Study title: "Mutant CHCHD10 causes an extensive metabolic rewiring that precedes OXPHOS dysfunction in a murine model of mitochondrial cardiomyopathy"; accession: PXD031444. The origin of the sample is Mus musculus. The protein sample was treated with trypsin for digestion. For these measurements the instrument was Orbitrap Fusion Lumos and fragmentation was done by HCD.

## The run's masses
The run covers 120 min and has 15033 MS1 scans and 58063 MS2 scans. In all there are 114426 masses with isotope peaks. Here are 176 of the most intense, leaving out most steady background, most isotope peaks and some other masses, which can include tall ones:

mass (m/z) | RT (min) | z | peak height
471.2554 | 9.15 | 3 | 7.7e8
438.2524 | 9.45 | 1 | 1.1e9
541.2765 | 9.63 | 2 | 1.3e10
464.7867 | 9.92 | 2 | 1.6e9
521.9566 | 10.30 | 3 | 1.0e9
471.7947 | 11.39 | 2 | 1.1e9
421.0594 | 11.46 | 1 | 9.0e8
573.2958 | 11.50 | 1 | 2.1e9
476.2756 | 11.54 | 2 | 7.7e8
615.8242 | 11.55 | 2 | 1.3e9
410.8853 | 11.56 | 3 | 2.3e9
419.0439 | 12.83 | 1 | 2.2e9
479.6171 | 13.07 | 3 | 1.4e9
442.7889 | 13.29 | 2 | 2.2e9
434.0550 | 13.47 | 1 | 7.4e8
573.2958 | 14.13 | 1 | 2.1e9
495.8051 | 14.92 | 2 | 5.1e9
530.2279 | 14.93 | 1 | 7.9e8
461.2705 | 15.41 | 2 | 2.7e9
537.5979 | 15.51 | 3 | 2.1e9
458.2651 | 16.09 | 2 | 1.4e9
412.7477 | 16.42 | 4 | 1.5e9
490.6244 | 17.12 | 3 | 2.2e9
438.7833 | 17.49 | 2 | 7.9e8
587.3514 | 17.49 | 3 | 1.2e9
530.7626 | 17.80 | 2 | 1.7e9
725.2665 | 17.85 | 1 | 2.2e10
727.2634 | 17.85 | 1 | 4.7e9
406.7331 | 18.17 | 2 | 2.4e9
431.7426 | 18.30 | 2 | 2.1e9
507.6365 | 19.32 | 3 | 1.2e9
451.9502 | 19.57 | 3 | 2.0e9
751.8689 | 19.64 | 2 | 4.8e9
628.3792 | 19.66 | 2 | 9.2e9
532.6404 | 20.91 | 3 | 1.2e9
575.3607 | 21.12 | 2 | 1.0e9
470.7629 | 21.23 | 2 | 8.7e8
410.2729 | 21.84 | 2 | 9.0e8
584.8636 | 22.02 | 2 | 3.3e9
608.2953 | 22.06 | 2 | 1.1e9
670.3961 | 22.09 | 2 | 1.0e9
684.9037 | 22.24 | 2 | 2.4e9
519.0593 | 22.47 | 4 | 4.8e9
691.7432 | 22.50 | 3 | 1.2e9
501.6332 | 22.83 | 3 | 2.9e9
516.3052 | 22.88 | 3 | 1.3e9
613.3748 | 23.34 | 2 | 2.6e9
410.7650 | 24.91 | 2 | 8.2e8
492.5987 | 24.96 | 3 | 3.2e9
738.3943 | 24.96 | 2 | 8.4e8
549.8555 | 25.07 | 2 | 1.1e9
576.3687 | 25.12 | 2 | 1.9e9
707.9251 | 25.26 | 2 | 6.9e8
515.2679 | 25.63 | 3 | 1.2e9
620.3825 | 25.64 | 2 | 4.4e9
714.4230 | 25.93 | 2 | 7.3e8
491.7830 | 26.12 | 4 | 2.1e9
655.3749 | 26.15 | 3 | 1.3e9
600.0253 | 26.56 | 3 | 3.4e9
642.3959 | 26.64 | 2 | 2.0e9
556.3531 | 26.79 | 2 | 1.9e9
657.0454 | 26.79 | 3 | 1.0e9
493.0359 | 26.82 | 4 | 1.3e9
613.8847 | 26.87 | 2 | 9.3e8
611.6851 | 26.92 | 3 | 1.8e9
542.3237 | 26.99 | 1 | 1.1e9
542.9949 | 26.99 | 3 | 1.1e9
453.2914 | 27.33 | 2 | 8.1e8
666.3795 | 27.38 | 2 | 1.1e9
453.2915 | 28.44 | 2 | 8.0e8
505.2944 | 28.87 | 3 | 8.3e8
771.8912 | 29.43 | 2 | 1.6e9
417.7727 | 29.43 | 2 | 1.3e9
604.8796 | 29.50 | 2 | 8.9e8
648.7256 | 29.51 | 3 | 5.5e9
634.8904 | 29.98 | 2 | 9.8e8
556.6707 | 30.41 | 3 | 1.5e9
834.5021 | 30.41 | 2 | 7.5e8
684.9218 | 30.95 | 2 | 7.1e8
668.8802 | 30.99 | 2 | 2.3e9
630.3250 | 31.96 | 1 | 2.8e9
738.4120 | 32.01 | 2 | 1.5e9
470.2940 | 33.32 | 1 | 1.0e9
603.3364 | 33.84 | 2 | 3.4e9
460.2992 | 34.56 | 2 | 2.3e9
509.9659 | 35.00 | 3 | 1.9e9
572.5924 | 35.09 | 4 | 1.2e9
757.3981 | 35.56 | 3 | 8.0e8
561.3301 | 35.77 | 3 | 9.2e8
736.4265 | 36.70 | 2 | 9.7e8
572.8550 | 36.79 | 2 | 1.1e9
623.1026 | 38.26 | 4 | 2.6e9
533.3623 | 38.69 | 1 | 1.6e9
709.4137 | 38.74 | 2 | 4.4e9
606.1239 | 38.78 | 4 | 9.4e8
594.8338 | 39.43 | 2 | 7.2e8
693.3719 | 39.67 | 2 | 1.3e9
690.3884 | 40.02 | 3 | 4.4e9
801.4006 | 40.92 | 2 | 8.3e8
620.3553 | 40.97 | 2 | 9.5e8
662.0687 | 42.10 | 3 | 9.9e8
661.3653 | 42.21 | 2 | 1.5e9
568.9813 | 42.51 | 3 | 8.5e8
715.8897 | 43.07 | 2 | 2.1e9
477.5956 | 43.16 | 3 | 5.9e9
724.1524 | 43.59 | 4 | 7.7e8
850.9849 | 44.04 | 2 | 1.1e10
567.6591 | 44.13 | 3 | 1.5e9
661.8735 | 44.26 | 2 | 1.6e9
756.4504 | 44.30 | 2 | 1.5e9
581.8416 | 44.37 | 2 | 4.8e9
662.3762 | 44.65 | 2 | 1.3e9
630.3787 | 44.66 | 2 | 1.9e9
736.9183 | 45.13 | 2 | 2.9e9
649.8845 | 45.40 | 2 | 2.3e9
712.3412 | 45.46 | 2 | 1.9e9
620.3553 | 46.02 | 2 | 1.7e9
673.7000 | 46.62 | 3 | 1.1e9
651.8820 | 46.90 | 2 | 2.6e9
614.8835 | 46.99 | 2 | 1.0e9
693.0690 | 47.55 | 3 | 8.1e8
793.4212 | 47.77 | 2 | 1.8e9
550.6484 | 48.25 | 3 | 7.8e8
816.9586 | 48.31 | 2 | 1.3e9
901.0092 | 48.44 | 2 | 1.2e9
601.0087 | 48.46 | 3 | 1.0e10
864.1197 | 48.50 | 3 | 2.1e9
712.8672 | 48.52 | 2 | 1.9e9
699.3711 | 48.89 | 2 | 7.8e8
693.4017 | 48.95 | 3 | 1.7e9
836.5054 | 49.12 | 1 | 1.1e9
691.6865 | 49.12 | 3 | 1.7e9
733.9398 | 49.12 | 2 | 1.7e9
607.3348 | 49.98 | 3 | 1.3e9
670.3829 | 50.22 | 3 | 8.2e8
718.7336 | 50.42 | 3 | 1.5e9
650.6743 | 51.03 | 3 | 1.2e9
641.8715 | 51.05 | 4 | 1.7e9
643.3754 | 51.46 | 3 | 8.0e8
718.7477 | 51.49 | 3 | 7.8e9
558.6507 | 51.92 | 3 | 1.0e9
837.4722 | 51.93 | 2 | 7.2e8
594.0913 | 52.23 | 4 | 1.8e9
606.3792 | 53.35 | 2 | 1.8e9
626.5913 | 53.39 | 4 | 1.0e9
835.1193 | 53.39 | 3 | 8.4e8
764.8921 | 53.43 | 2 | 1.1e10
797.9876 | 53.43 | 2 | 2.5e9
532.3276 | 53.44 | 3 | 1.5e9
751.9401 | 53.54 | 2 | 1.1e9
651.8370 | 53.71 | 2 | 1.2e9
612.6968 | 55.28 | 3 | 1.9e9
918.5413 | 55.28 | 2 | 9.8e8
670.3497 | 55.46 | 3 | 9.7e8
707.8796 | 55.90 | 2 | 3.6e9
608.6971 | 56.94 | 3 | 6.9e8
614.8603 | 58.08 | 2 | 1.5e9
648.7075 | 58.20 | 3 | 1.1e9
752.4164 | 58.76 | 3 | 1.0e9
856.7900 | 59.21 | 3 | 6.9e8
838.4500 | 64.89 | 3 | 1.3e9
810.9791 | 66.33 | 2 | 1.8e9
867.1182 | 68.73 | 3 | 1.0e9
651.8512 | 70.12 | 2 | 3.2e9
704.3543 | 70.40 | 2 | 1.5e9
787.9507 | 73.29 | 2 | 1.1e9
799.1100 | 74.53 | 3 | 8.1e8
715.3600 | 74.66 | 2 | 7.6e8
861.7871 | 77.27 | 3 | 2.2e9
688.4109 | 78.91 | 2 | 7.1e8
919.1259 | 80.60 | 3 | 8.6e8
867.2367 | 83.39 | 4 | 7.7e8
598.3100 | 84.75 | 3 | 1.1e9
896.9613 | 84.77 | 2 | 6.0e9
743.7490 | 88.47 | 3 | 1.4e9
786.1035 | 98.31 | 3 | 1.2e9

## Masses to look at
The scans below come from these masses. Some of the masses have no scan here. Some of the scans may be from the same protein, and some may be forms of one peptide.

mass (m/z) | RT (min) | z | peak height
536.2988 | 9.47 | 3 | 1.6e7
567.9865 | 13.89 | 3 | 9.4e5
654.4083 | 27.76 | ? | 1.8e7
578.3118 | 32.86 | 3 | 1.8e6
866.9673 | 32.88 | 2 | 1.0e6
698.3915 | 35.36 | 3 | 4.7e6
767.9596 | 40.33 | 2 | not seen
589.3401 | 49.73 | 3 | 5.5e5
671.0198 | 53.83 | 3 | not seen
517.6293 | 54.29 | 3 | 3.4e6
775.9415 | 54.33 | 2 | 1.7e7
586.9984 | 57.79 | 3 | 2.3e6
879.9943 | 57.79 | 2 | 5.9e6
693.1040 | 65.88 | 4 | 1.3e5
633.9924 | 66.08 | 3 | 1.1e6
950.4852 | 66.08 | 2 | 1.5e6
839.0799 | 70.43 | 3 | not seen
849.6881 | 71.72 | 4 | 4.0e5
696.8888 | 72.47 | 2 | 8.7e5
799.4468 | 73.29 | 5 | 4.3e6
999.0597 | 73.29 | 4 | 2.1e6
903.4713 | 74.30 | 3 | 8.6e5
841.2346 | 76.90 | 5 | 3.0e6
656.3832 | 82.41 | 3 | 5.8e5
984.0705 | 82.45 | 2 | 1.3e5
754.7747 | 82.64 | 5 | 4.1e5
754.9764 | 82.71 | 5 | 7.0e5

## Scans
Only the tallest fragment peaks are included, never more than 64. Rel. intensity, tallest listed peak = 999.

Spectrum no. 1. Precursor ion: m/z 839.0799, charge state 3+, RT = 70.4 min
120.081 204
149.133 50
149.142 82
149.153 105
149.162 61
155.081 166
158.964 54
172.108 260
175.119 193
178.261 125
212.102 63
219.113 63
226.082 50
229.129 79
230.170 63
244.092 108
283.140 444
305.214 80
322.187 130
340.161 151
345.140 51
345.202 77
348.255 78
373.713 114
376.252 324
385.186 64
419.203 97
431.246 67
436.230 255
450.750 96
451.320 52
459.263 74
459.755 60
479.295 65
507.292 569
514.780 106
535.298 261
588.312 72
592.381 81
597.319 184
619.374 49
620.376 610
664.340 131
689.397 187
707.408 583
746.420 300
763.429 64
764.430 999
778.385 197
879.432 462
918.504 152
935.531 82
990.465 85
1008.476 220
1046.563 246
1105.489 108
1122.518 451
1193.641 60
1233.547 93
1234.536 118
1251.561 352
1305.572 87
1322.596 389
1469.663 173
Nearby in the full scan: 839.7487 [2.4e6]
Match: (tmtpro)-AMLSGPGQFAENETNEVNFR
Assignment confidence: 0.99
Other possibilities: none close
Assignments:
- imm(F), 120.081
- internal GP, 155.081
- y1+, 175.119
- internal GPG, 212.102
- internal FA, 219.113
- internal EN-H2O, 226.082
- internal EN, 244.092
- internal PGQ, 283.140
- tag ion, 305.214
- y2+, 322.187
- internal GPGQ, 340.161
- internal NET, 345.140
- a1+, 348.255
- b1+, 376.252
- y3-NH3+, 419.203
- y3+, 436.230
- a2+, 479.295
- b2+, 507.292
- y4+, 535.298
- a3+, 592.381
- b3+, 620.376
- y5+, 664.340
- b4-H2O+, 689.397
- b4+, 707.408
- b5-H2O+, 746.420
- b5+, 764.430
- y6+, 778.385
- y7+, 879.432
- b7+, 918.504
- y8-H2O+, 990.465
- y8+, 1008.476
- b8+, 1046.563
- y9-NH3+, 1105.489
- y9+, 1122.518
- b9+, 1193.641
- y10-H2O+, 1233.547
- y10-NH3+, 1234.536
- y10+, 1251.561
- y11-NH3+, 1305.572
- y11+, 1322.596
- y12+, 1469.663

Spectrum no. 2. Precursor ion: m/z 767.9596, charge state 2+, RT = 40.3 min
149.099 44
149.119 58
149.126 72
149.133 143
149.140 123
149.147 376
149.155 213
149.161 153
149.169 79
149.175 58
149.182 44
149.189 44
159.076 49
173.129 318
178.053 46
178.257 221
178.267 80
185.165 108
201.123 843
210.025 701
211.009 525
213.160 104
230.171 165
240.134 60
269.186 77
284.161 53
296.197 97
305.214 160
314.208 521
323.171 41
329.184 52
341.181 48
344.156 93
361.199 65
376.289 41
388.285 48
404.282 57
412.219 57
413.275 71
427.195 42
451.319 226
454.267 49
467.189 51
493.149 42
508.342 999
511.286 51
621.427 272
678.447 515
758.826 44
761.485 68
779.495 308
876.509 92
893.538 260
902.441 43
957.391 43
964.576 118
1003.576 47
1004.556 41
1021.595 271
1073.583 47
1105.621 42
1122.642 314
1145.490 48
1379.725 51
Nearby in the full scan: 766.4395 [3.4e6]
Match: TVIVTGANTGIGK(tmtpro)
Assignment confidence: 0.99
Other possibilities: none close
Assignments:
- internal TG, 159.076
- a2+, 173.129
- internal VI-CO, 185.165
- b2+, 201.123
- internal VI, 213.160
- b3-H2O+, 296.197
- tag ion, 305.214
- b3+, 314.208
- internal VTGA, 329.184
- internal TGAN, 344.156
- b4+, 413.275
- y1+, 451.319
- y2+, 508.342
- y3+, 621.427
- y4+, 678.447
- y5-H2O+, 761.485
- y5+, 779.495
- y6-NH3+, 876.509
- y6+, 893.538
- y7+, 964.576
- y8+, 1021.595
- y9-NH3+, 1105.621
- y9+, 1122.642

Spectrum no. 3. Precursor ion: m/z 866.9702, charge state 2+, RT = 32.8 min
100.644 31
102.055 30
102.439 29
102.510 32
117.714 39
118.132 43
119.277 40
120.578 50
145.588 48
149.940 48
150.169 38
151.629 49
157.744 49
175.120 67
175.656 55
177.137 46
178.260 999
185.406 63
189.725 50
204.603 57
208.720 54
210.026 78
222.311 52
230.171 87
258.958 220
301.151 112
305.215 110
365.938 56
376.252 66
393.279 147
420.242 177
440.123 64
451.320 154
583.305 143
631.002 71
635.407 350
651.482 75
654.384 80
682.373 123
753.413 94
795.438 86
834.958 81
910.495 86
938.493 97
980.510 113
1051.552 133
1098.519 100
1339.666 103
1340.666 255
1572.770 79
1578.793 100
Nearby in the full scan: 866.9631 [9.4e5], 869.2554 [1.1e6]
Match: (tmtpro)-DYVAGGAC(cam)PSK(tmtpro)
Assignment confidence: 0.90
Other possibilities: none close
Assignments:
- tag ion, 305.215
- b1+, 420.242
- y1+, 451.320
- b2+, 583.305
- y3+, 635.407
- a3+, 654.384
- b3+, 682.373
- b4+, 753.413
- y4+, 795.438
- a7+, 910.495
- b7+, 938.493
- y7+, 980.510
- y8+, 1051.552
- b8+, 1098.519

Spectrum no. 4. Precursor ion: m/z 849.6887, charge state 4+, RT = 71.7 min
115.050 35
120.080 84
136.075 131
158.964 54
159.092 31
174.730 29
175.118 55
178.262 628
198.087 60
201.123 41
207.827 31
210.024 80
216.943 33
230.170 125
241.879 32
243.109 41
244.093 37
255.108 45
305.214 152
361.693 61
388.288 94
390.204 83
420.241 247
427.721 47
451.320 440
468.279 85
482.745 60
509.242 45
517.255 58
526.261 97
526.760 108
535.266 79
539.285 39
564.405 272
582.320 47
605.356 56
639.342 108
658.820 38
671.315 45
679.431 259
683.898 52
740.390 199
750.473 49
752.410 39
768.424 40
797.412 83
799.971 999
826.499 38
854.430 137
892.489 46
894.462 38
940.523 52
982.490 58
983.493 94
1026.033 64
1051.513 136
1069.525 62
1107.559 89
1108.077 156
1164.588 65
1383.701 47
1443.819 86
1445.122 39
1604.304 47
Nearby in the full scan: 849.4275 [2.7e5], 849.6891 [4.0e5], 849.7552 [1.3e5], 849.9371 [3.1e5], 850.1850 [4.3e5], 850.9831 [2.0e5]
Match: (tmtpro)-YNGTGGQSIYGDK(tmtpro)FDDENFDLK(tmtpro)
Assignment confidence: 0.99
Other possibilities: none close
Assignments:
- imm(F), 120.080
- imm(Y), 136.075
- internal GGQ, 243.109
- tag ion, 305.214
- y1+, 451.320
- b1+, 468.279
- y2+, 564.405
- b2+, 582.320
- internal GDK(tmtpro), 605.356
- b3+, 639.342
- y3+, 679.431
- b4+, 740.390
- internal YGDK(tmtpro), 768.424
- b5+, 797.412
- y4+, 826.499
- b6+, 854.430
- b7+, 982.490
- y12++, 1026.033
- b8-H2O+, 1051.513
- b8+, 1069.525
- y13++, 1107.559
- b9-H2O+, 1164.588

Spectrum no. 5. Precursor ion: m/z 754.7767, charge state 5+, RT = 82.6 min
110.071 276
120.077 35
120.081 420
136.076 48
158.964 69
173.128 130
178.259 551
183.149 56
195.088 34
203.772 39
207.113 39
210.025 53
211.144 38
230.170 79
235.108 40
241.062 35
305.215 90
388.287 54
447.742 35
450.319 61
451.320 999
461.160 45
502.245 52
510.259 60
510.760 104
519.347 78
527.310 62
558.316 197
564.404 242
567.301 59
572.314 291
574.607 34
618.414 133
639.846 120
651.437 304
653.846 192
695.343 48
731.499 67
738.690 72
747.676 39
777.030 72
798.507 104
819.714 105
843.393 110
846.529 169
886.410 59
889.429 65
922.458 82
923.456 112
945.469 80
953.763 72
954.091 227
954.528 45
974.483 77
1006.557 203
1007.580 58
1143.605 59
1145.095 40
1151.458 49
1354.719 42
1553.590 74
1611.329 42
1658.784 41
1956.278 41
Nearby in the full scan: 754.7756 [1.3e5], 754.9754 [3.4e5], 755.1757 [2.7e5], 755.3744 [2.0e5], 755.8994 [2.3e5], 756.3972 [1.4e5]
Match: (tmtpro)-TLVLDC(cam)HYPEDEIGHEDEAESDIFSIK(tmtpro)
Assignment confidence: 0.99
Other possibilities: none close
Assignments:
- imm(H), 110.071
- imm(F), 120.081
- imm(Y), 136.076
- internal GH, 195.088
- internal FS-CO, 207.113
- internal FS, 235.108
- tag ion, 305.215
- y1+, 451.320
- internal C(cam)HY, 461.160
- b2+, 519.347
- y2+, 564.404
- b7++, 572.314
- b3+, 618.414
- y3+, 651.437
- b8++, 653.846
- b15+++, 695.343
- b4+, 731.499
- y4+, 798.507
- b18+++, 819.714
- b19+++, 843.393
- b5+, 846.529
- b20+++, 886.410
- b13++, 945.469
- b22+++, 953.763
- b22+++ 13C, 954.091
- b6+, 1006.557

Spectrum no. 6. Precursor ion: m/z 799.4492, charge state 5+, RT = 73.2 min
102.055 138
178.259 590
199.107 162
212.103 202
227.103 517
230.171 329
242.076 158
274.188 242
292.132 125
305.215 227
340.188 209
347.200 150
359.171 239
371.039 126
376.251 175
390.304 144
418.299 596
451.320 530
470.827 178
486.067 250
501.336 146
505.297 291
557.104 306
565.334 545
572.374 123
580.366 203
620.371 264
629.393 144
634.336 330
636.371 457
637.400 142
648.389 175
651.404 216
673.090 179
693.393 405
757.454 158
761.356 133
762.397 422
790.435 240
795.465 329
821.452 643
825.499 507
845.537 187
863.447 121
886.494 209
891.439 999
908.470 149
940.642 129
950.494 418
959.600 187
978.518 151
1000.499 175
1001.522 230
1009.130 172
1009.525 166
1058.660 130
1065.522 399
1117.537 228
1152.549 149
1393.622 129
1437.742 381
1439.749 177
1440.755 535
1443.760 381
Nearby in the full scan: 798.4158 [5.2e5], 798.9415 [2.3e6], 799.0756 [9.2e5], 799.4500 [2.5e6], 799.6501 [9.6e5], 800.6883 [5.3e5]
Match: (tmtpro)-AEEQEPELTSTPNFVVEVTK(tmtpro)TDGK(tmtpro)K(tmtpro)
Assignment confidence: 0.99
Other possibilities: none close
Assignments:
- imm(E), 102.055
- tag ion, 305.215
- internal PEL, 340.188
- internal PNF, 359.171
- b1+, 376.251
- y1+, 451.320
- y3++, 470.827
- b2+, 505.297
- b3+, 634.336
- y10+++, 673.090
- b4+, 762.397
- y14+++, 825.499
- y7++, 845.537
- a5+, 863.447
- b5+, 891.439
- y3+, 940.642
- y9++, 959.600
- y10++, 1009.130
- y11++, 1058.660
- b7+, 1117.537

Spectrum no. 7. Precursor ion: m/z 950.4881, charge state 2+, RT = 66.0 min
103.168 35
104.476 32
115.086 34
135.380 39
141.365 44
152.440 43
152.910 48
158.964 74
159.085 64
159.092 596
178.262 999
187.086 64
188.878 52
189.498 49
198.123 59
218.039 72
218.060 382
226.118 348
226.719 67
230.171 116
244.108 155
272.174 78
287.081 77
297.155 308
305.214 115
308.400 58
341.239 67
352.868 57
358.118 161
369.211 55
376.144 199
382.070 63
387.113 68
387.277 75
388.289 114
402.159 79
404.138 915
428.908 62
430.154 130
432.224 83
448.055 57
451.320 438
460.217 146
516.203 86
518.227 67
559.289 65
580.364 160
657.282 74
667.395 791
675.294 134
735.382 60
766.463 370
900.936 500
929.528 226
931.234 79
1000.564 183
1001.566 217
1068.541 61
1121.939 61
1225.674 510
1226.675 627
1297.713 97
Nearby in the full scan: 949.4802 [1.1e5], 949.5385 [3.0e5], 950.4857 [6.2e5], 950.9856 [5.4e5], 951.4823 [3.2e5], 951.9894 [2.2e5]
Match: C(cam)GWLSAPQAYVSEK(tmtpro)
Assignment confidence: 0.99
Other possibilities: none close
Assignments:
- imm(W), 159.092
- internal PQ-CO, 198.123
- b2+, 218.060
- internal PQ, 226.118
- internal GW, 244.108
- internal APQ, 297.155
- tag ion, 305.214
- internal LSAP, 369.211
- a3+, 376.144
- b3+, 404.138
- y1+, 451.320
- internal PQAY, 460.217
- internal PQAYV, 559.289
- y2+, 580.364
- b6-H2O+, 657.282
- y3+, 667.395
- b6+, 675.294
- y4+, 766.463
- y5+, 929.528
- y6+, 1000.564
- y6+ 13C, 1001.566
- y8+, 1225.674
- y8+ 13C, 1226.675

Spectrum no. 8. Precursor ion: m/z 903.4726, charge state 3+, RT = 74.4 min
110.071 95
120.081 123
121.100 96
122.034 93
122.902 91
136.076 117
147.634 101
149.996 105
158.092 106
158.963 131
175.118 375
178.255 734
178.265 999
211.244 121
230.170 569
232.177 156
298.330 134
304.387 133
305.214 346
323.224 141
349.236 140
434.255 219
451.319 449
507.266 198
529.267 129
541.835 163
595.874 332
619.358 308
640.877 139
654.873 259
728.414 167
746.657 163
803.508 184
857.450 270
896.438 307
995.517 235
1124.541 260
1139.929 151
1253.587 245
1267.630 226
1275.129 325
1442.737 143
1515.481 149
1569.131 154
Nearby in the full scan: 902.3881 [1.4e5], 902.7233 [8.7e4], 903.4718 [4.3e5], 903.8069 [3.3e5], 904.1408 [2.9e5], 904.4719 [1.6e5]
Match: (tmtpro)-EK(tmtpro)NEQAFEEVFQNANFR
Assignment confidence: 0.99
Other possibilities: none close
Assignments:
- imm(F), 120.081
- y1-NH3+, 158.092
- y1+, 175.118
- tag ion, 305.214
- b1+, 434.255
- y4+, 507.266
- b5++, 619.358
- b6++, 654.873
- b7++, 728.414
- b9++, 857.450
- y7+, 896.438
- y8+, 995.517
- y9+, 1124.541
- y10+, 1253.587
- b16++, 1267.630

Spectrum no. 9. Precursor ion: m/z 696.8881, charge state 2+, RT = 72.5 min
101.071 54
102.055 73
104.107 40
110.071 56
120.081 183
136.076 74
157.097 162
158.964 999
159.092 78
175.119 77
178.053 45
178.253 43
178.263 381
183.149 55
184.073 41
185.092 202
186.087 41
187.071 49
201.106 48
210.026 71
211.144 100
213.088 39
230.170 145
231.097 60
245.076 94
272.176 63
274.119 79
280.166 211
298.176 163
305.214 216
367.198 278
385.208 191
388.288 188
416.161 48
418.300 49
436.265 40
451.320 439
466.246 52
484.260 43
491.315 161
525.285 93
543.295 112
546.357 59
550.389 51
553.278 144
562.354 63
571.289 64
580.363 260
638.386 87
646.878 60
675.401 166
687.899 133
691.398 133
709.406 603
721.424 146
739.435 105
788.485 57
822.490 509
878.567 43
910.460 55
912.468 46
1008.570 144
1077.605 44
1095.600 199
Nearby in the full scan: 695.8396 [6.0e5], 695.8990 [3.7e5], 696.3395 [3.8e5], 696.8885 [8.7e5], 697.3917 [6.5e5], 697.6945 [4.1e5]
Match: SPLSWIEEK(tmtpro)
Assignment confidence: 0.99
Other possibilities: none close
Assignments:
- imm(E), 102.055
- a2+, 157.097
- imm(W), 159.092
- internal PL-CO, 183.149
- b2+, 185.092
- internal PL, 211.144
- internal SW, 274.119
- b3-H2O+, 280.166
- b3+, 298.176
- tag ion, 305.214
- b4-H2O+, 367.198
- b4+, 385.208
- y1+, 451.320
- a5+, 543.295
- b5-H2O+, 553.278
- y2-H2O+, 562.354
- b5+, 571.289
- y2+, 580.363
- y3-H2O+, 691.398
- y3+, 709.406
- y4+, 822.490
- y5+, 1008.570
- y6+, 1095.600

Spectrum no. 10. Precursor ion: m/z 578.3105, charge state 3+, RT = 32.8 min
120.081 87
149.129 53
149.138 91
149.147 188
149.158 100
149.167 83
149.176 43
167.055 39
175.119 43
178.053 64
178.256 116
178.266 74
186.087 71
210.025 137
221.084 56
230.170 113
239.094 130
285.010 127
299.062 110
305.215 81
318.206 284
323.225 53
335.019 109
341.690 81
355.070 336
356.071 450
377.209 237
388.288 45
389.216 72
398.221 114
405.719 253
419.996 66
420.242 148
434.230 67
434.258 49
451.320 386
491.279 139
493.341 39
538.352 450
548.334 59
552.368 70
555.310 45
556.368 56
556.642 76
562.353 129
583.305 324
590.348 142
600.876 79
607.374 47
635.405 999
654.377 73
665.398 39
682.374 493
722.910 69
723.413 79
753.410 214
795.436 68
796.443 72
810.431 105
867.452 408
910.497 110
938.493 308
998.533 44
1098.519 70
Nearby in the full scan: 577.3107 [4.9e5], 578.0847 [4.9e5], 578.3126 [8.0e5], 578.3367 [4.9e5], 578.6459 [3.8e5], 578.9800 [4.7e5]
Same neutral mass as scan 3, at another charge and at about the same time. Shared peaks include scan 3's b2+, b3+, b4+, b7+, b8+, y1+, y3+ and y4+.
Match: (tmtpro)-DYVAGGAC(cam)PSK(tmtpro)
Assignment confidence: 0.99
Other possibilities: none close
Assignments:
- internal AGG, 186.087
- tag ion, 305.215
- y3++, 318.206
- y4-H2O++, 389.216
- y4++, 398.221
- b1+, 420.242
- y1+, 451.320
- y2+, 538.352
- a2+, 555.310
- b2+, 583.305
- y3+, 635.405
- a3+, 654.377
- b3+, 682.374
- b4+, 753.410
- y4+, 795.436
- b5+, 810.431
- b6+, 867.452
- a7+, 910.497
- b7+, 938.493
- b8+, 1098.519

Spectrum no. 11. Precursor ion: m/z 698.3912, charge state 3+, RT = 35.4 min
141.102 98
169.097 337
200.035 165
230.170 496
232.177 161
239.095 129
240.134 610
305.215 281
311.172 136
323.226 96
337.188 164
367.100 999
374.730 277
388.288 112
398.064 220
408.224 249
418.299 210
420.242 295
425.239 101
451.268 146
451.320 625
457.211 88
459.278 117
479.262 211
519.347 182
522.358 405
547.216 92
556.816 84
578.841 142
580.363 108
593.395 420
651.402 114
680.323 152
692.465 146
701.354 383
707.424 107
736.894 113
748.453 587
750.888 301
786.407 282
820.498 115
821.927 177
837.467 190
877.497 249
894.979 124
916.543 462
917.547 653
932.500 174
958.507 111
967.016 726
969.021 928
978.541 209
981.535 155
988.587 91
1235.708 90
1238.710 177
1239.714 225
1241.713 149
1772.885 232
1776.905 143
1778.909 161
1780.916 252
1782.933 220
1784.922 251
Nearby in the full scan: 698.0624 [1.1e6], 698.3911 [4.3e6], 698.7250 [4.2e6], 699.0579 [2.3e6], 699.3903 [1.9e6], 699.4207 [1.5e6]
Match: (tmtpro)-DMEK(tmtpro)C(cam)EVAAK(tmtpro)
Assignment confidence: 0.99
Other possibilities: none close
Assignments:
- tag ion, 305.215
- b1+, 420.242
- y1+, 451.320
- y2+, 522.358
- b4++, 556.816
- y3+, 593.395
- b3+, 680.323
- y4+, 692.465
- b6++, 701.354
- y7++, 707.424
- b7++, 750.888
- b8++, 786.407
- b9++, 821.927
- y9++, 837.467
- y6+, 981.535

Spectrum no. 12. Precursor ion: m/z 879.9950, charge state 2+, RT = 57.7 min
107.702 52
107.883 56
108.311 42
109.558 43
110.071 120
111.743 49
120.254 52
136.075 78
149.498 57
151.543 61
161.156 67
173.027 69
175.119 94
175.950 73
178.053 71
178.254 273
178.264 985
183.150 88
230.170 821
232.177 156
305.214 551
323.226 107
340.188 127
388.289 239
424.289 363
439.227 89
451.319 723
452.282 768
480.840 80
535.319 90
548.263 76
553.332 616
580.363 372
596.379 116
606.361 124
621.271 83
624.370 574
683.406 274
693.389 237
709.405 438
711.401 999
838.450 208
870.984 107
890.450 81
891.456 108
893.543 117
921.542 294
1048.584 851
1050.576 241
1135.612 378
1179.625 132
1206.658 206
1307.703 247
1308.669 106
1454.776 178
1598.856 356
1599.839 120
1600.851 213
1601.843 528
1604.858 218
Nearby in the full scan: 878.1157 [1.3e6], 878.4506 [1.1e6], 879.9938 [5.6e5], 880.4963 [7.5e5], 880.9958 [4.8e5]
Match: (tmtpro)-FTASPLEEEK(tmtpro)
Assignment confidence: 0.99
Other possibilities: none close
Assignments:
- tag ion, 305.214
- internal PLE, 340.188
- a1+, 424.289
- y1+, 451.319
- b1+, 452.282
- b2-H2O+, 535.319
- b2+, 553.332
- y2+, 580.363
- a3+, 596.379
- b3-H2O+, 606.361
- b3+, 624.370
- a4+, 683.406
- b4-H2O+, 693.389
- y3+, 709.405
- b4+, 711.401
- y4+, 838.450
- prec-H2O++, 870.984
- a6+, 893.543
- b6+, 921.542
- y6+, 1048.584
- b7+, 1050.576
- y7+, 1135.612
- b8+, 1179.625
- y8+, 1206.658
- y9+, 1307.703
- b9+, 1308.669

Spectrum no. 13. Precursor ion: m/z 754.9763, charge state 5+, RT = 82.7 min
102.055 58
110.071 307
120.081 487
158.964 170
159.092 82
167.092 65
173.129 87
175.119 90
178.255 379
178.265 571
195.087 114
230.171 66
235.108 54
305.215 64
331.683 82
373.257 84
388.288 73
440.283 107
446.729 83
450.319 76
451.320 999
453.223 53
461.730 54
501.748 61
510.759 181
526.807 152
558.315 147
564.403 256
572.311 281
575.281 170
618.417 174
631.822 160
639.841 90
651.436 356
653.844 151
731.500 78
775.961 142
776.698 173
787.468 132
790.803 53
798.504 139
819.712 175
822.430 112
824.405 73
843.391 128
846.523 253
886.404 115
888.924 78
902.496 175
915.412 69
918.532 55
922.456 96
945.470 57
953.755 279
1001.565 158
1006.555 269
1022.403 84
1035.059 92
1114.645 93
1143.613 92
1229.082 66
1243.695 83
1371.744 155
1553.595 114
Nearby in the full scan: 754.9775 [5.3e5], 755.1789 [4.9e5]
Match: (tmtpro)-TLVLDC(cam)HYPEDEIGHEDEAESDIFSIK(tmtpro) as its M+1 isotope
Assignment confidence: 0.99
Other possibilities: none close
Assignments:
- imm(E), 102.055
- imm(H), 110.071
- imm(F), 120.081
- internal GH-CO, 167.092
- internal GH, 195.087
- internal FS, 235.108
- tag ion, 305.215
- y1+, 451.320
- y2+, 564.403
- b7++, 572.311
- b3+, 618.417
- y3+, 651.436
- b8++, 653.844
- b4+, 731.500
- b17+++, 776.698
- y4+, 798.504
- b18+++, 819.712
- b11++, 824.405
- b19+++, 843.391
- b5+, 846.523
- b20+++, 886.404
- b12++, 888.924
- b21+++, 915.412
- b13++, 945.470
- b22+++, 953.755
- b6+, 1006.555
- b7+, 1143.613

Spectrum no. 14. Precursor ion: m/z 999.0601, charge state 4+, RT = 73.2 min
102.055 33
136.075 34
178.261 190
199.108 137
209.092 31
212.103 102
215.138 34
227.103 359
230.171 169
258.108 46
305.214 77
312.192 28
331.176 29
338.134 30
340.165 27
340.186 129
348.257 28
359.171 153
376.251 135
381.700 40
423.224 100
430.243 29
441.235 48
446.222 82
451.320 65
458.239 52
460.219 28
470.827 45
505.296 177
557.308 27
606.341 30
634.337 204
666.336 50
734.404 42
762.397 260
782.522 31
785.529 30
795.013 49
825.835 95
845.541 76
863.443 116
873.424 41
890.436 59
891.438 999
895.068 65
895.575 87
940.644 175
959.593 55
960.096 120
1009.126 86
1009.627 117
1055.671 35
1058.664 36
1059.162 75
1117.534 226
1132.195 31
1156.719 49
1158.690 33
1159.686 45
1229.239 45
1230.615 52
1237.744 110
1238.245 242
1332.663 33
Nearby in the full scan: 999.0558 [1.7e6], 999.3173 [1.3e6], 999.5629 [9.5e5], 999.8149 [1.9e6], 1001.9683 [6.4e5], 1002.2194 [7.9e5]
Same neutral mass as scan 6, at another charge and at about the same time. Recurring here: that scan's b7+, y1+, y3+, y3++, y7++, y9++, y10++ and y11++.
Match: (tmtpro)-AEEQEPELTSTPNFVVEVTK(tmtpro)TDGK(tmtpro)K(tmtpro)
Assignment confidence: 0.99
Other possibilities: none close
Assignments:
- imm(E), 102.055
- internal TP, 199.108
- internal EP-H2O, 209.092
- internal PN, 212.103
- internal LT, 215.138
- internal EP, 227.103
- internal EQ, 258.108
- tag ion, 305.214
- internal PEL, 340.186
- a1+, 348.257
- internal PNF, 359.171
- b1+, 376.251
- internal PELT, 441.235
- y1+, 451.320
- internal PNFV, 458.239
- internal TPNF, 460.219
- y3++, 470.827
- b2+, 505.296
- internal PNFVV, 557.308
- a3+, 606.341
- b3+, 634.337
- a4+, 734.404
- b4+, 762.397
- y6++, 795.013
- y7++, 845.541
- a5+, 863.443
- b5-H2O+, 873.424
- b5+, 891.438
- y8++, 895.068
- y8++ 13C, 895.575
- y3+, 940.644
- y9++, 959.593
- y9++ 13C, 960.096
- y10++, 1009.126
- y10++ 13C, 1009.627
- y4+, 1055.671
- y11++, 1058.664
- y11++ 13C, 1059.162
- b7+, 1117.534
- y12++, 1132.195
- y5+, 1156.719
- y14-NH3++, 1229.239
- b8+, 1230.615
- y14++, 1237.744
- y14++ 13C, 1238.245

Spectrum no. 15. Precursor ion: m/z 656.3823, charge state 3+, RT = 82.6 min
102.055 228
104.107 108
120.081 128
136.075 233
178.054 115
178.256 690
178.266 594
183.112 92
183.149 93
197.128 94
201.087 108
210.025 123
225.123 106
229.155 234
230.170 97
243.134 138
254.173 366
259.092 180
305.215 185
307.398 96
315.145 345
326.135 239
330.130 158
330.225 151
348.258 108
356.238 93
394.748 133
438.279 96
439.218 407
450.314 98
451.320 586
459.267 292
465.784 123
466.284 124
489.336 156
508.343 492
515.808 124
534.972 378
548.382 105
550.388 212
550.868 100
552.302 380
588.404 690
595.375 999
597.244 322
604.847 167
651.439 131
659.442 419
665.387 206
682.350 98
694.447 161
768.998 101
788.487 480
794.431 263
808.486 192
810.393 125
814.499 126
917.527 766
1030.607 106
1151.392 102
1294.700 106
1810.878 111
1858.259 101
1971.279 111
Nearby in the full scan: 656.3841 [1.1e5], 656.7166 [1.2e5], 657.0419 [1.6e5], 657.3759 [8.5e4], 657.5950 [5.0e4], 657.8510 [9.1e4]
Match: (tmtpro)-LAVAEELENVSGK(tmtpro)
Assignment confidence: 0.99
Other possibilities: none close
Assignments:
- imm(E), 102.055
- tag ion, 305.215
- internal AEE, 330.130
- y1+, 451.320
- b2+, 489.336
- y2+, 508.343
- b3+, 588.404
- y3+, 595.375
- b4+, 659.442
- y4+, 694.447
- b5+, 788.487
- y5+, 808.486
- b6+, 917.527
- b7+, 1030.607

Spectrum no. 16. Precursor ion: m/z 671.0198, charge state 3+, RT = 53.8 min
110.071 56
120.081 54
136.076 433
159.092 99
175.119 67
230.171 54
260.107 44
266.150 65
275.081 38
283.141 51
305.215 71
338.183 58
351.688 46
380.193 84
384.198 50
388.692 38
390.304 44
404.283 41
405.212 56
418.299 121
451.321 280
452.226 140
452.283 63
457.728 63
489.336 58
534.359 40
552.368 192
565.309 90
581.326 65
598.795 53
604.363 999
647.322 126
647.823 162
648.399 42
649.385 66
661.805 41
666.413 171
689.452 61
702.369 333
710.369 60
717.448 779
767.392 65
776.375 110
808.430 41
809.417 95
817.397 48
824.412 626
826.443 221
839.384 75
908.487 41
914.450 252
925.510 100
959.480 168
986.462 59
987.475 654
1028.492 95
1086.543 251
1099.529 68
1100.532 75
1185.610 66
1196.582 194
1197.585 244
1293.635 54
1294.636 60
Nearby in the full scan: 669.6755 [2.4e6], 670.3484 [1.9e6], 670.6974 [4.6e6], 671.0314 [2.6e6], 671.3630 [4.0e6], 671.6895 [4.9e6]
Match: (tmtpro)-FEEGGYVVC(cam)NTK(tmtpro)
Assignment confidence: 0.99
Other possibilities: none close
Assignments:
- imm(F), 120.081
- imm(Y), 136.076
- internal VC(cam), 260.107
- internal C(cam)N, 275.081
- tag ion, 305.215
- y4-NH3++, 405.212
- y1+, 451.321
- b1+, 452.283
- y2-H2O+, 534.359
- y2+, 552.368
- b2+, 581.326
- y3-H2O+, 648.399
- y3-NH3+, 649.385
- y3+, 666.413
- b3+, 710.369
- b4+, 767.392
- y4-H2O+, 808.430
- y4-NH3+, 809.417
- b5+, 824.412
- y4+, 826.443
- y5-NH3+, 908.487
- y5+, 925.510
- a6+, 959.480
- b6+, 987.475
- b7+, 1086.543
- b8+, 1185.610
Likely co-fragmented peptide: (tmtpro)-IADLPPANPDHIGGYR/3 at m/z 670.70, with y1+ 175.119, y2+ 338.183, y4+ 452.226, b2+ 489.336, y5+ 565.309, b3+ 604.363, y6+ 702.369, b4+ 717.448, y7+ 817.397, y8+ 914.450, y9+ 1028.492, y10+ 1099.529, y11+ 1196.582, y12+ 1293.635

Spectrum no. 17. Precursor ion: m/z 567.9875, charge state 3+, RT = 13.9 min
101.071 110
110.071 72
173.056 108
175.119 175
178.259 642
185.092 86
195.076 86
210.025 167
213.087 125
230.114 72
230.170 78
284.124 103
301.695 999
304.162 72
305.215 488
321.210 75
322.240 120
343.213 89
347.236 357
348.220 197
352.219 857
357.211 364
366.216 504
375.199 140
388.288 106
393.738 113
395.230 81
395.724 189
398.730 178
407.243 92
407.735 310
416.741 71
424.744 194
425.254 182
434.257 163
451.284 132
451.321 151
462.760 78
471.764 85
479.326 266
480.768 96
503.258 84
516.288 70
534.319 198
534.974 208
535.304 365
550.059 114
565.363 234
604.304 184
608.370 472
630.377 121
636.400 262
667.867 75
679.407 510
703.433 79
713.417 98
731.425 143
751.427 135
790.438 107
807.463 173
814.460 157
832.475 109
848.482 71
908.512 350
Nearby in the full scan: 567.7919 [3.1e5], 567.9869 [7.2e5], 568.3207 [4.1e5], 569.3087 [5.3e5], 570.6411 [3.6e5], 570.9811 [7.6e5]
Match: (tmtpro)-DLGLEPRELAER
Assignment confidence: 0.60
Other possibilities: none of these, 0.40
Assignments:
- y1+, 175.119
- y2+, 304.162
- tag ion, 305.215
- y3+, 375.199
- b7-H2O++, 534.319
- b4+, 703.433
- b5-H2O+, 814.460
- b5+, 832.475

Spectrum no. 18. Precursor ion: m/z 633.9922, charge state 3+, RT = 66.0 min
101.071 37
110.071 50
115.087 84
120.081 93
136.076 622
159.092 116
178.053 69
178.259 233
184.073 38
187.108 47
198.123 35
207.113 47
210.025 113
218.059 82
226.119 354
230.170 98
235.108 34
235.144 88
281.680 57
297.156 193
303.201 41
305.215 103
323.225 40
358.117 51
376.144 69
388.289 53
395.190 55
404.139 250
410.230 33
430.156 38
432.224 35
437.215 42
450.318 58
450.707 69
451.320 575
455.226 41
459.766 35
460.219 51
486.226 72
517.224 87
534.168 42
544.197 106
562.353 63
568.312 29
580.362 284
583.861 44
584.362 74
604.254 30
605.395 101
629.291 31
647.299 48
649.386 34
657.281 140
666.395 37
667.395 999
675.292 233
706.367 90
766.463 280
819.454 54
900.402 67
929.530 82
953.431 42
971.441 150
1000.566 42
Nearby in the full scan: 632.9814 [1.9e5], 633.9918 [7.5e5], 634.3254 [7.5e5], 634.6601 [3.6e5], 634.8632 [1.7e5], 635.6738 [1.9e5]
Same neutral mass as scan 7, in a different charge state and at about the same time. Recurring here: that scan's b3+, b6+, y1+, y2+, y3+, y4+, y5+ and y6+.
Match: C(cam)GWLSAPQAYVSEK(tmtpro)
Assignment confidence: 0.99
Other possibilities: none close
Assignments:
- imm(Q), 101.071
- imm(Y), 136.076
- imm(W), 159.092
- internal VS, 187.108
- internal PQ-CO, 198.123
- internal AY-CO, 207.113
- b2+, 218.059
- internal PQ, 226.119
- internal AY, 235.108
- y2-H2O++, 281.680
- internal APQ, 297.156
- tag ion, 305.215
- a3+, 376.144
- b3+, 404.139
- y1+, 451.320
- internal PQAY, 460.219
- b4+, 517.224
- y2-H2O+, 562.353
- y2+, 580.362
- b5+, 604.254
- a6+, 647.299
- y3-H2O+, 649.386
- b6-H2O+, 657.281
- y3+, 667.395
- b6+, 675.292
- y4+, 766.463
- b8+, 900.402
- y5+, 929.530
- b9-H2O+, 953.431
- b9+, 971.441
- y6+, 1000.566

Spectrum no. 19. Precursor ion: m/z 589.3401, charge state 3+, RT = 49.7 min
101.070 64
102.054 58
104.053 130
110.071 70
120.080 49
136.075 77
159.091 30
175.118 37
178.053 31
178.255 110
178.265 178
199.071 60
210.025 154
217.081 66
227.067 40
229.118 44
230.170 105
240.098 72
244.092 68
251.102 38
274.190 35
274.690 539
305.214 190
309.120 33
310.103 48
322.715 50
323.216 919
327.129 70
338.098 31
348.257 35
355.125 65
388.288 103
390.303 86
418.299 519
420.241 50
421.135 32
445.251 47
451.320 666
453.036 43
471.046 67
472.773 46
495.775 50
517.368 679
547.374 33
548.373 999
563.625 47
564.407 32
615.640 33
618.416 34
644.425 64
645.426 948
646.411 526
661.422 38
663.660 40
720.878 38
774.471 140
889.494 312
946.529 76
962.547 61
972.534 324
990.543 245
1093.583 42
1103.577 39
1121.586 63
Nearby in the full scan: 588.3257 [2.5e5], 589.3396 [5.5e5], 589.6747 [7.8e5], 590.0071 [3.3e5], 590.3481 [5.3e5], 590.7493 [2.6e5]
Match: (tmtpro)-IVEQDTMPPK(tmtpro)
Assignment confidence: 0.99
Other possibilities: none close
Assignments:
- imm(Q), 101.070
- imm(E), 102.054
- imm(M), 104.053
- internal DT-H2O, 199.071
- internal DT, 217.081
- internal VE, 229.118
- internal QD, 244.092
- y2++, 274.690
- tag ion, 305.214
- y3++, 323.216
- a1+, 390.303
- b1+, 418.299
- y1+, 451.320
- b2+, 517.368
- y2+, 548.373
- a3+, 618.416
- y3+, 645.426
- b3+, 646.411
- b4+, 774.471
- b5+, 889.494
- a6+, 962.547
- b6-H2O+, 972.534
- b6+, 990.543
- a7+, 1093.583
- b7-H2O+, 1103.577
- b7+, 1121.586

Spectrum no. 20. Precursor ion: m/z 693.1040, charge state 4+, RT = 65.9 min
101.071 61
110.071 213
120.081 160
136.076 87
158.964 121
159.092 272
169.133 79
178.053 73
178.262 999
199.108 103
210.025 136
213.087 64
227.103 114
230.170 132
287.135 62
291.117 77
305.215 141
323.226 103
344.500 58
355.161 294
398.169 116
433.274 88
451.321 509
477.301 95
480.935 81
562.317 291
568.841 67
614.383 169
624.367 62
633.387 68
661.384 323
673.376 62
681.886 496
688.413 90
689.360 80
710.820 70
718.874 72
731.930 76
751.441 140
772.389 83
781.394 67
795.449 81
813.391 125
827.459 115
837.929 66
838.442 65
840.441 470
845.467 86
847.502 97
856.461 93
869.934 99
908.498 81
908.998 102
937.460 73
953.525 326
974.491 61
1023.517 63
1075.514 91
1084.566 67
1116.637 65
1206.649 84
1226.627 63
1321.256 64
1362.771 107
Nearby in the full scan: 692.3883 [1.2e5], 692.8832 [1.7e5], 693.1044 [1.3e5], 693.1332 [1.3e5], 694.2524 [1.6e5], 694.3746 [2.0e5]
Match: (tmtpro)-QEVPSWLENM(ox)AFEHHYK(tmtpro)
Assignment confidence: 0.99
Other possibilities: none close
Assignments:
- imm(Q), 101.071
- imm(H), 110.071
- imm(F), 120.081
- imm(Y), 136.076
- imm(W), 159.092
- tag ion, 305.215
- b1+, 433.274
- y1+, 451.321
- b2+, 562.317
- y2+, 614.383
- a3+, 633.387
- b3+, 661.384
- y3+, 751.441
- y10-CH4SO++, 781.394
- y10++, 813.391
- b5-H2O+, 827.459
- y11-CH4SO++, 837.929
- b5+, 845.467
- y11++, 869.934

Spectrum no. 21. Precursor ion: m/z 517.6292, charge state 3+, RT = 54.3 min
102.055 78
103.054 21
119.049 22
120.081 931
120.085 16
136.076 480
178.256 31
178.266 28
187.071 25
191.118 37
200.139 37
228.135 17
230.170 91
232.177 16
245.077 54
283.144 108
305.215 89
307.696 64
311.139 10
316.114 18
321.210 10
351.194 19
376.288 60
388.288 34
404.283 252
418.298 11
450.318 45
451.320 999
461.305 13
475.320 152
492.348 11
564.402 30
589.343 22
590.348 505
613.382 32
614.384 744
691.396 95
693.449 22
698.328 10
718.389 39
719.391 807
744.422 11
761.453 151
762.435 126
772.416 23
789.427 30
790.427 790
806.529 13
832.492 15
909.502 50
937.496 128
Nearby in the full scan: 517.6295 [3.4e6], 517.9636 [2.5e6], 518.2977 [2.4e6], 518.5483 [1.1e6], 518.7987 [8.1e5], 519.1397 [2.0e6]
Match: (tmtpro)-VADEAFYK(tmtpro)
Assignment confidence: 0.99
Other possibilities: none close
Assignments:
- imm(E), 102.055
- imm(F), 120.081
- imm(Y), 136.076
- internal AD, 187.071
- internal DE, 245.077
- internal FY-CO, 283.144
- tag ion, 305.215
- y2++, 307.696
- internal FY, 311.139
- internal ADE, 316.114
- a1+, 376.288
- b1+, 404.283
- y1+, 451.320
- b2+, 475.320
- b3+, 590.348
- y2+, 614.384
- a4+, 691.396
- b4+, 719.391
- y3-NH3+, 744.422
- y3+, 761.453
- a5+, 762.435
- b5-H2O+, 772.416
- b5+, 790.427
- y4+, 832.492
- a6+, 909.502
- b6+, 937.496

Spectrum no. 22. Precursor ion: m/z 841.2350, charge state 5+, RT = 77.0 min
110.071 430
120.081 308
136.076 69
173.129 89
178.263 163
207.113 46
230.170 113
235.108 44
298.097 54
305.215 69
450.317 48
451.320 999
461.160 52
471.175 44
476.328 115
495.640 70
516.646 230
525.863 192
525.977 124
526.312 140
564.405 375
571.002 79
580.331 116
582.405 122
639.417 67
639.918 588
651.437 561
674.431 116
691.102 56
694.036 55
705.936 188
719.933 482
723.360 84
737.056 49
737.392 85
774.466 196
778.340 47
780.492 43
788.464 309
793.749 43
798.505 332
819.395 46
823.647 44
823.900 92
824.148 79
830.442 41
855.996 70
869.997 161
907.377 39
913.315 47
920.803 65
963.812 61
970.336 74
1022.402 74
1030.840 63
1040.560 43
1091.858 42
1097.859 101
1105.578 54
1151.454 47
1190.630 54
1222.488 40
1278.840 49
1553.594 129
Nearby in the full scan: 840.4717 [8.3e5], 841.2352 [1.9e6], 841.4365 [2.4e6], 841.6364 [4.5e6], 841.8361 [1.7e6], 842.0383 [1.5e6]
Compared with scan 5, this peptide measures about 432.29 Da heavier. The peaks in common include scan 5's y1+, y2+, y3+ and y4+. Moved by the same mass, divided by the ion's charge: scan 5's b5+ to 1278.840 (b6+ here), b7++ to 788.464 (b8++ here), b8++ to 869.997 (b9++ here), b18+++ to 963.812 (b19+++ here), b22+++ to 1097.859 (b23+++ here).
Match: (tmtpro)-K(tmtpro)TLVLDC(cam)HYPEDEIGHEDEAESDIFSIK(tmtpro)
Assignment confidence: 0.99
Other possibilities: none close
Assignments:
- imm(H), 110.071
- imm(F), 120.081
- imm(Y), 136.076
- internal FS-CO, 207.113
- internal FS, 235.108
- internal C(cam)H, 298.097
- tag ion, 305.215
- y1+, 451.320
- internal C(cam)HY, 461.160
- internal PEDE, 471.175
- b3++, 476.328
- b4++, 525.863
- b8+++, 525.977
- b8+++ 13C, 526.312
- y2+, 564.405
- b9+++, 580.331
- b5++, 582.405
- b6++, 639.918
- y3+, 651.437
- b12+++, 694.036
- b7++, 719.933
- b13+++, 737.056
- b13+++ 13C, 737.392
- y4-H2O+, 780.492
- b8++, 788.464
- b15+++, 793.749
- y4+, 798.505
- b9++, 869.997
- b18+++, 920.803
- b19+++, 963.812
- b12++, 1040.560
- b23+++, 1097.859
- b6+, 1278.840

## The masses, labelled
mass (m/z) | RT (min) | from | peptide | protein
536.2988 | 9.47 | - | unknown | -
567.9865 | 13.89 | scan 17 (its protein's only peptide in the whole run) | (tmtpro)-DLGLEPRELAER (uncertain) | Pcdhga8, if the peptide is right (rests on one peptide)
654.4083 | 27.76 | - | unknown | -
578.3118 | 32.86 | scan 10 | (tmtpro)-DYVAGGAC(cam)PSK(tmtpro) | Rdh13
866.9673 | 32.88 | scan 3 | (tmtpro)-DYVAGGAC(cam)PSK(tmtpro) | Rdh13
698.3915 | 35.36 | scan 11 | (tmtpro)-DMEK(tmtpro)C(cam)EVAAK(tmtpro) | Rdh13
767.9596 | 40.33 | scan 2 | TVIVTGANTGIGK(tmtpro) | Rdh13
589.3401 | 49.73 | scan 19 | (tmtpro)-IVEQDTMPPK(tmtpro) | D1Pas1 (or a close relative)
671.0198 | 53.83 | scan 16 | (tmtpro)-FEEGGYVVC(cam)NTK(tmtpro) | Lgals9
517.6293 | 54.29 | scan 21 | (tmtpro)-VADEAFYK(tmtpro) | Clta
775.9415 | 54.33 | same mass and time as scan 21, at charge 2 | (tmtpro)-VADEAFYK(tmtpro) | Clta
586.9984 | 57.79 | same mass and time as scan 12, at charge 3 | (tmtpro)-FTASPLEEEK(tmtpro) | Blvra
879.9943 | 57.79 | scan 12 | (tmtpro)-FTASPLEEEK(tmtpro) | Blvra
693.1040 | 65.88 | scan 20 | (tmtpro)-QEVPSWLENM(ox)AFEHHYK(tmtpro) | D1Pas1 (or a close relative)
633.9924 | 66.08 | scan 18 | C(cam)GWLSAPQAYVSEK(tmtpro) | Gbe1
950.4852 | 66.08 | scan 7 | C(cam)GWLSAPQAYVSEK(tmtpro) | Gbe1
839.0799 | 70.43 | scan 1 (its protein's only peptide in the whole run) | (tmtpro)-AMLSGPGQFAENETNEVNFR | Eloc (rests on one peptide)
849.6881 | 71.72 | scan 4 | (tmtpro)-YNGTGGQSIYGDK(tmtpro)FDDENFDLK(tmtpro) | Ranbp2
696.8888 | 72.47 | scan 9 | SPLSWIEEK(tmtpro) | Blvra
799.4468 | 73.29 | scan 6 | (tmtpro)-AEEQEPELTSTPNFVVEVTK(tmtpro)TDGK(tmtpro)K(tmtpro) | C1qbp
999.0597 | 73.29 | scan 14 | (tmtpro)-AEEQEPELTSTPNFVVEVTK(tmtpro)TDGK(tmtpro)K(tmtpro) | C1qbp
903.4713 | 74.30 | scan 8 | (tmtpro)-EK(tmtpro)NEQAFEEVFQNANFR | Rpa1
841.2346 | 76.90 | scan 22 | (tmtpro)-K(tmtpro)TLVLDC(cam)HYPEDEIGHEDEAESDIFSIK(tmtpro) | C1qbp
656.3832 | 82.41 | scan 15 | (tmtpro)-LAVAEELENVSGK(tmtpro) | Rdh13
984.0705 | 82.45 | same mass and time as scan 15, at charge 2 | (tmtpro)-LAVAEELENVSGK(tmtpro) | Rdh13
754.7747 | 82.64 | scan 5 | (tmtpro)-TLVLDC(cam)HYPEDEIGHEDEAESDIFSIK(tmtpro) | C1qbp
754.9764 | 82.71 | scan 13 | (tmtpro)-TLVLDC(cam)HYPEDEIGHEDEAESDIFSIK(tmtpro) as its M+1 isotope | C1qbp

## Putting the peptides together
- Scans 2, 3, 10, 11 and 15: 4 peptides of Retinol dehydrogenase 13 (Rdh13, Q8CEE7). These scans cover residues 23-33, 40-52, 71-80 and 274-286 of its 334 residues.
- Scans 5, 6, 13, 14 and 22: 3 peptides of Complement component 1 Q subcomponent-binding protein, mitochondrial (C1qbp, Q8R5L1). These scans cover residues 153-204 of its 279 residues.
- Scans 9 and 12: 2 peptides of Biliverdin reductase A (Blvra, Q9CY64). These scans cover residues 151-160 and 210-218 of its 295 residues.
- Scans 19 and 20: 2 peptides of Putative ATP-dependent RNA helicase Pl10 (D1Pas1, P16381). These scans cover residues 363-372 and 564-580 of its 660 residues. Each could also come from a close relative.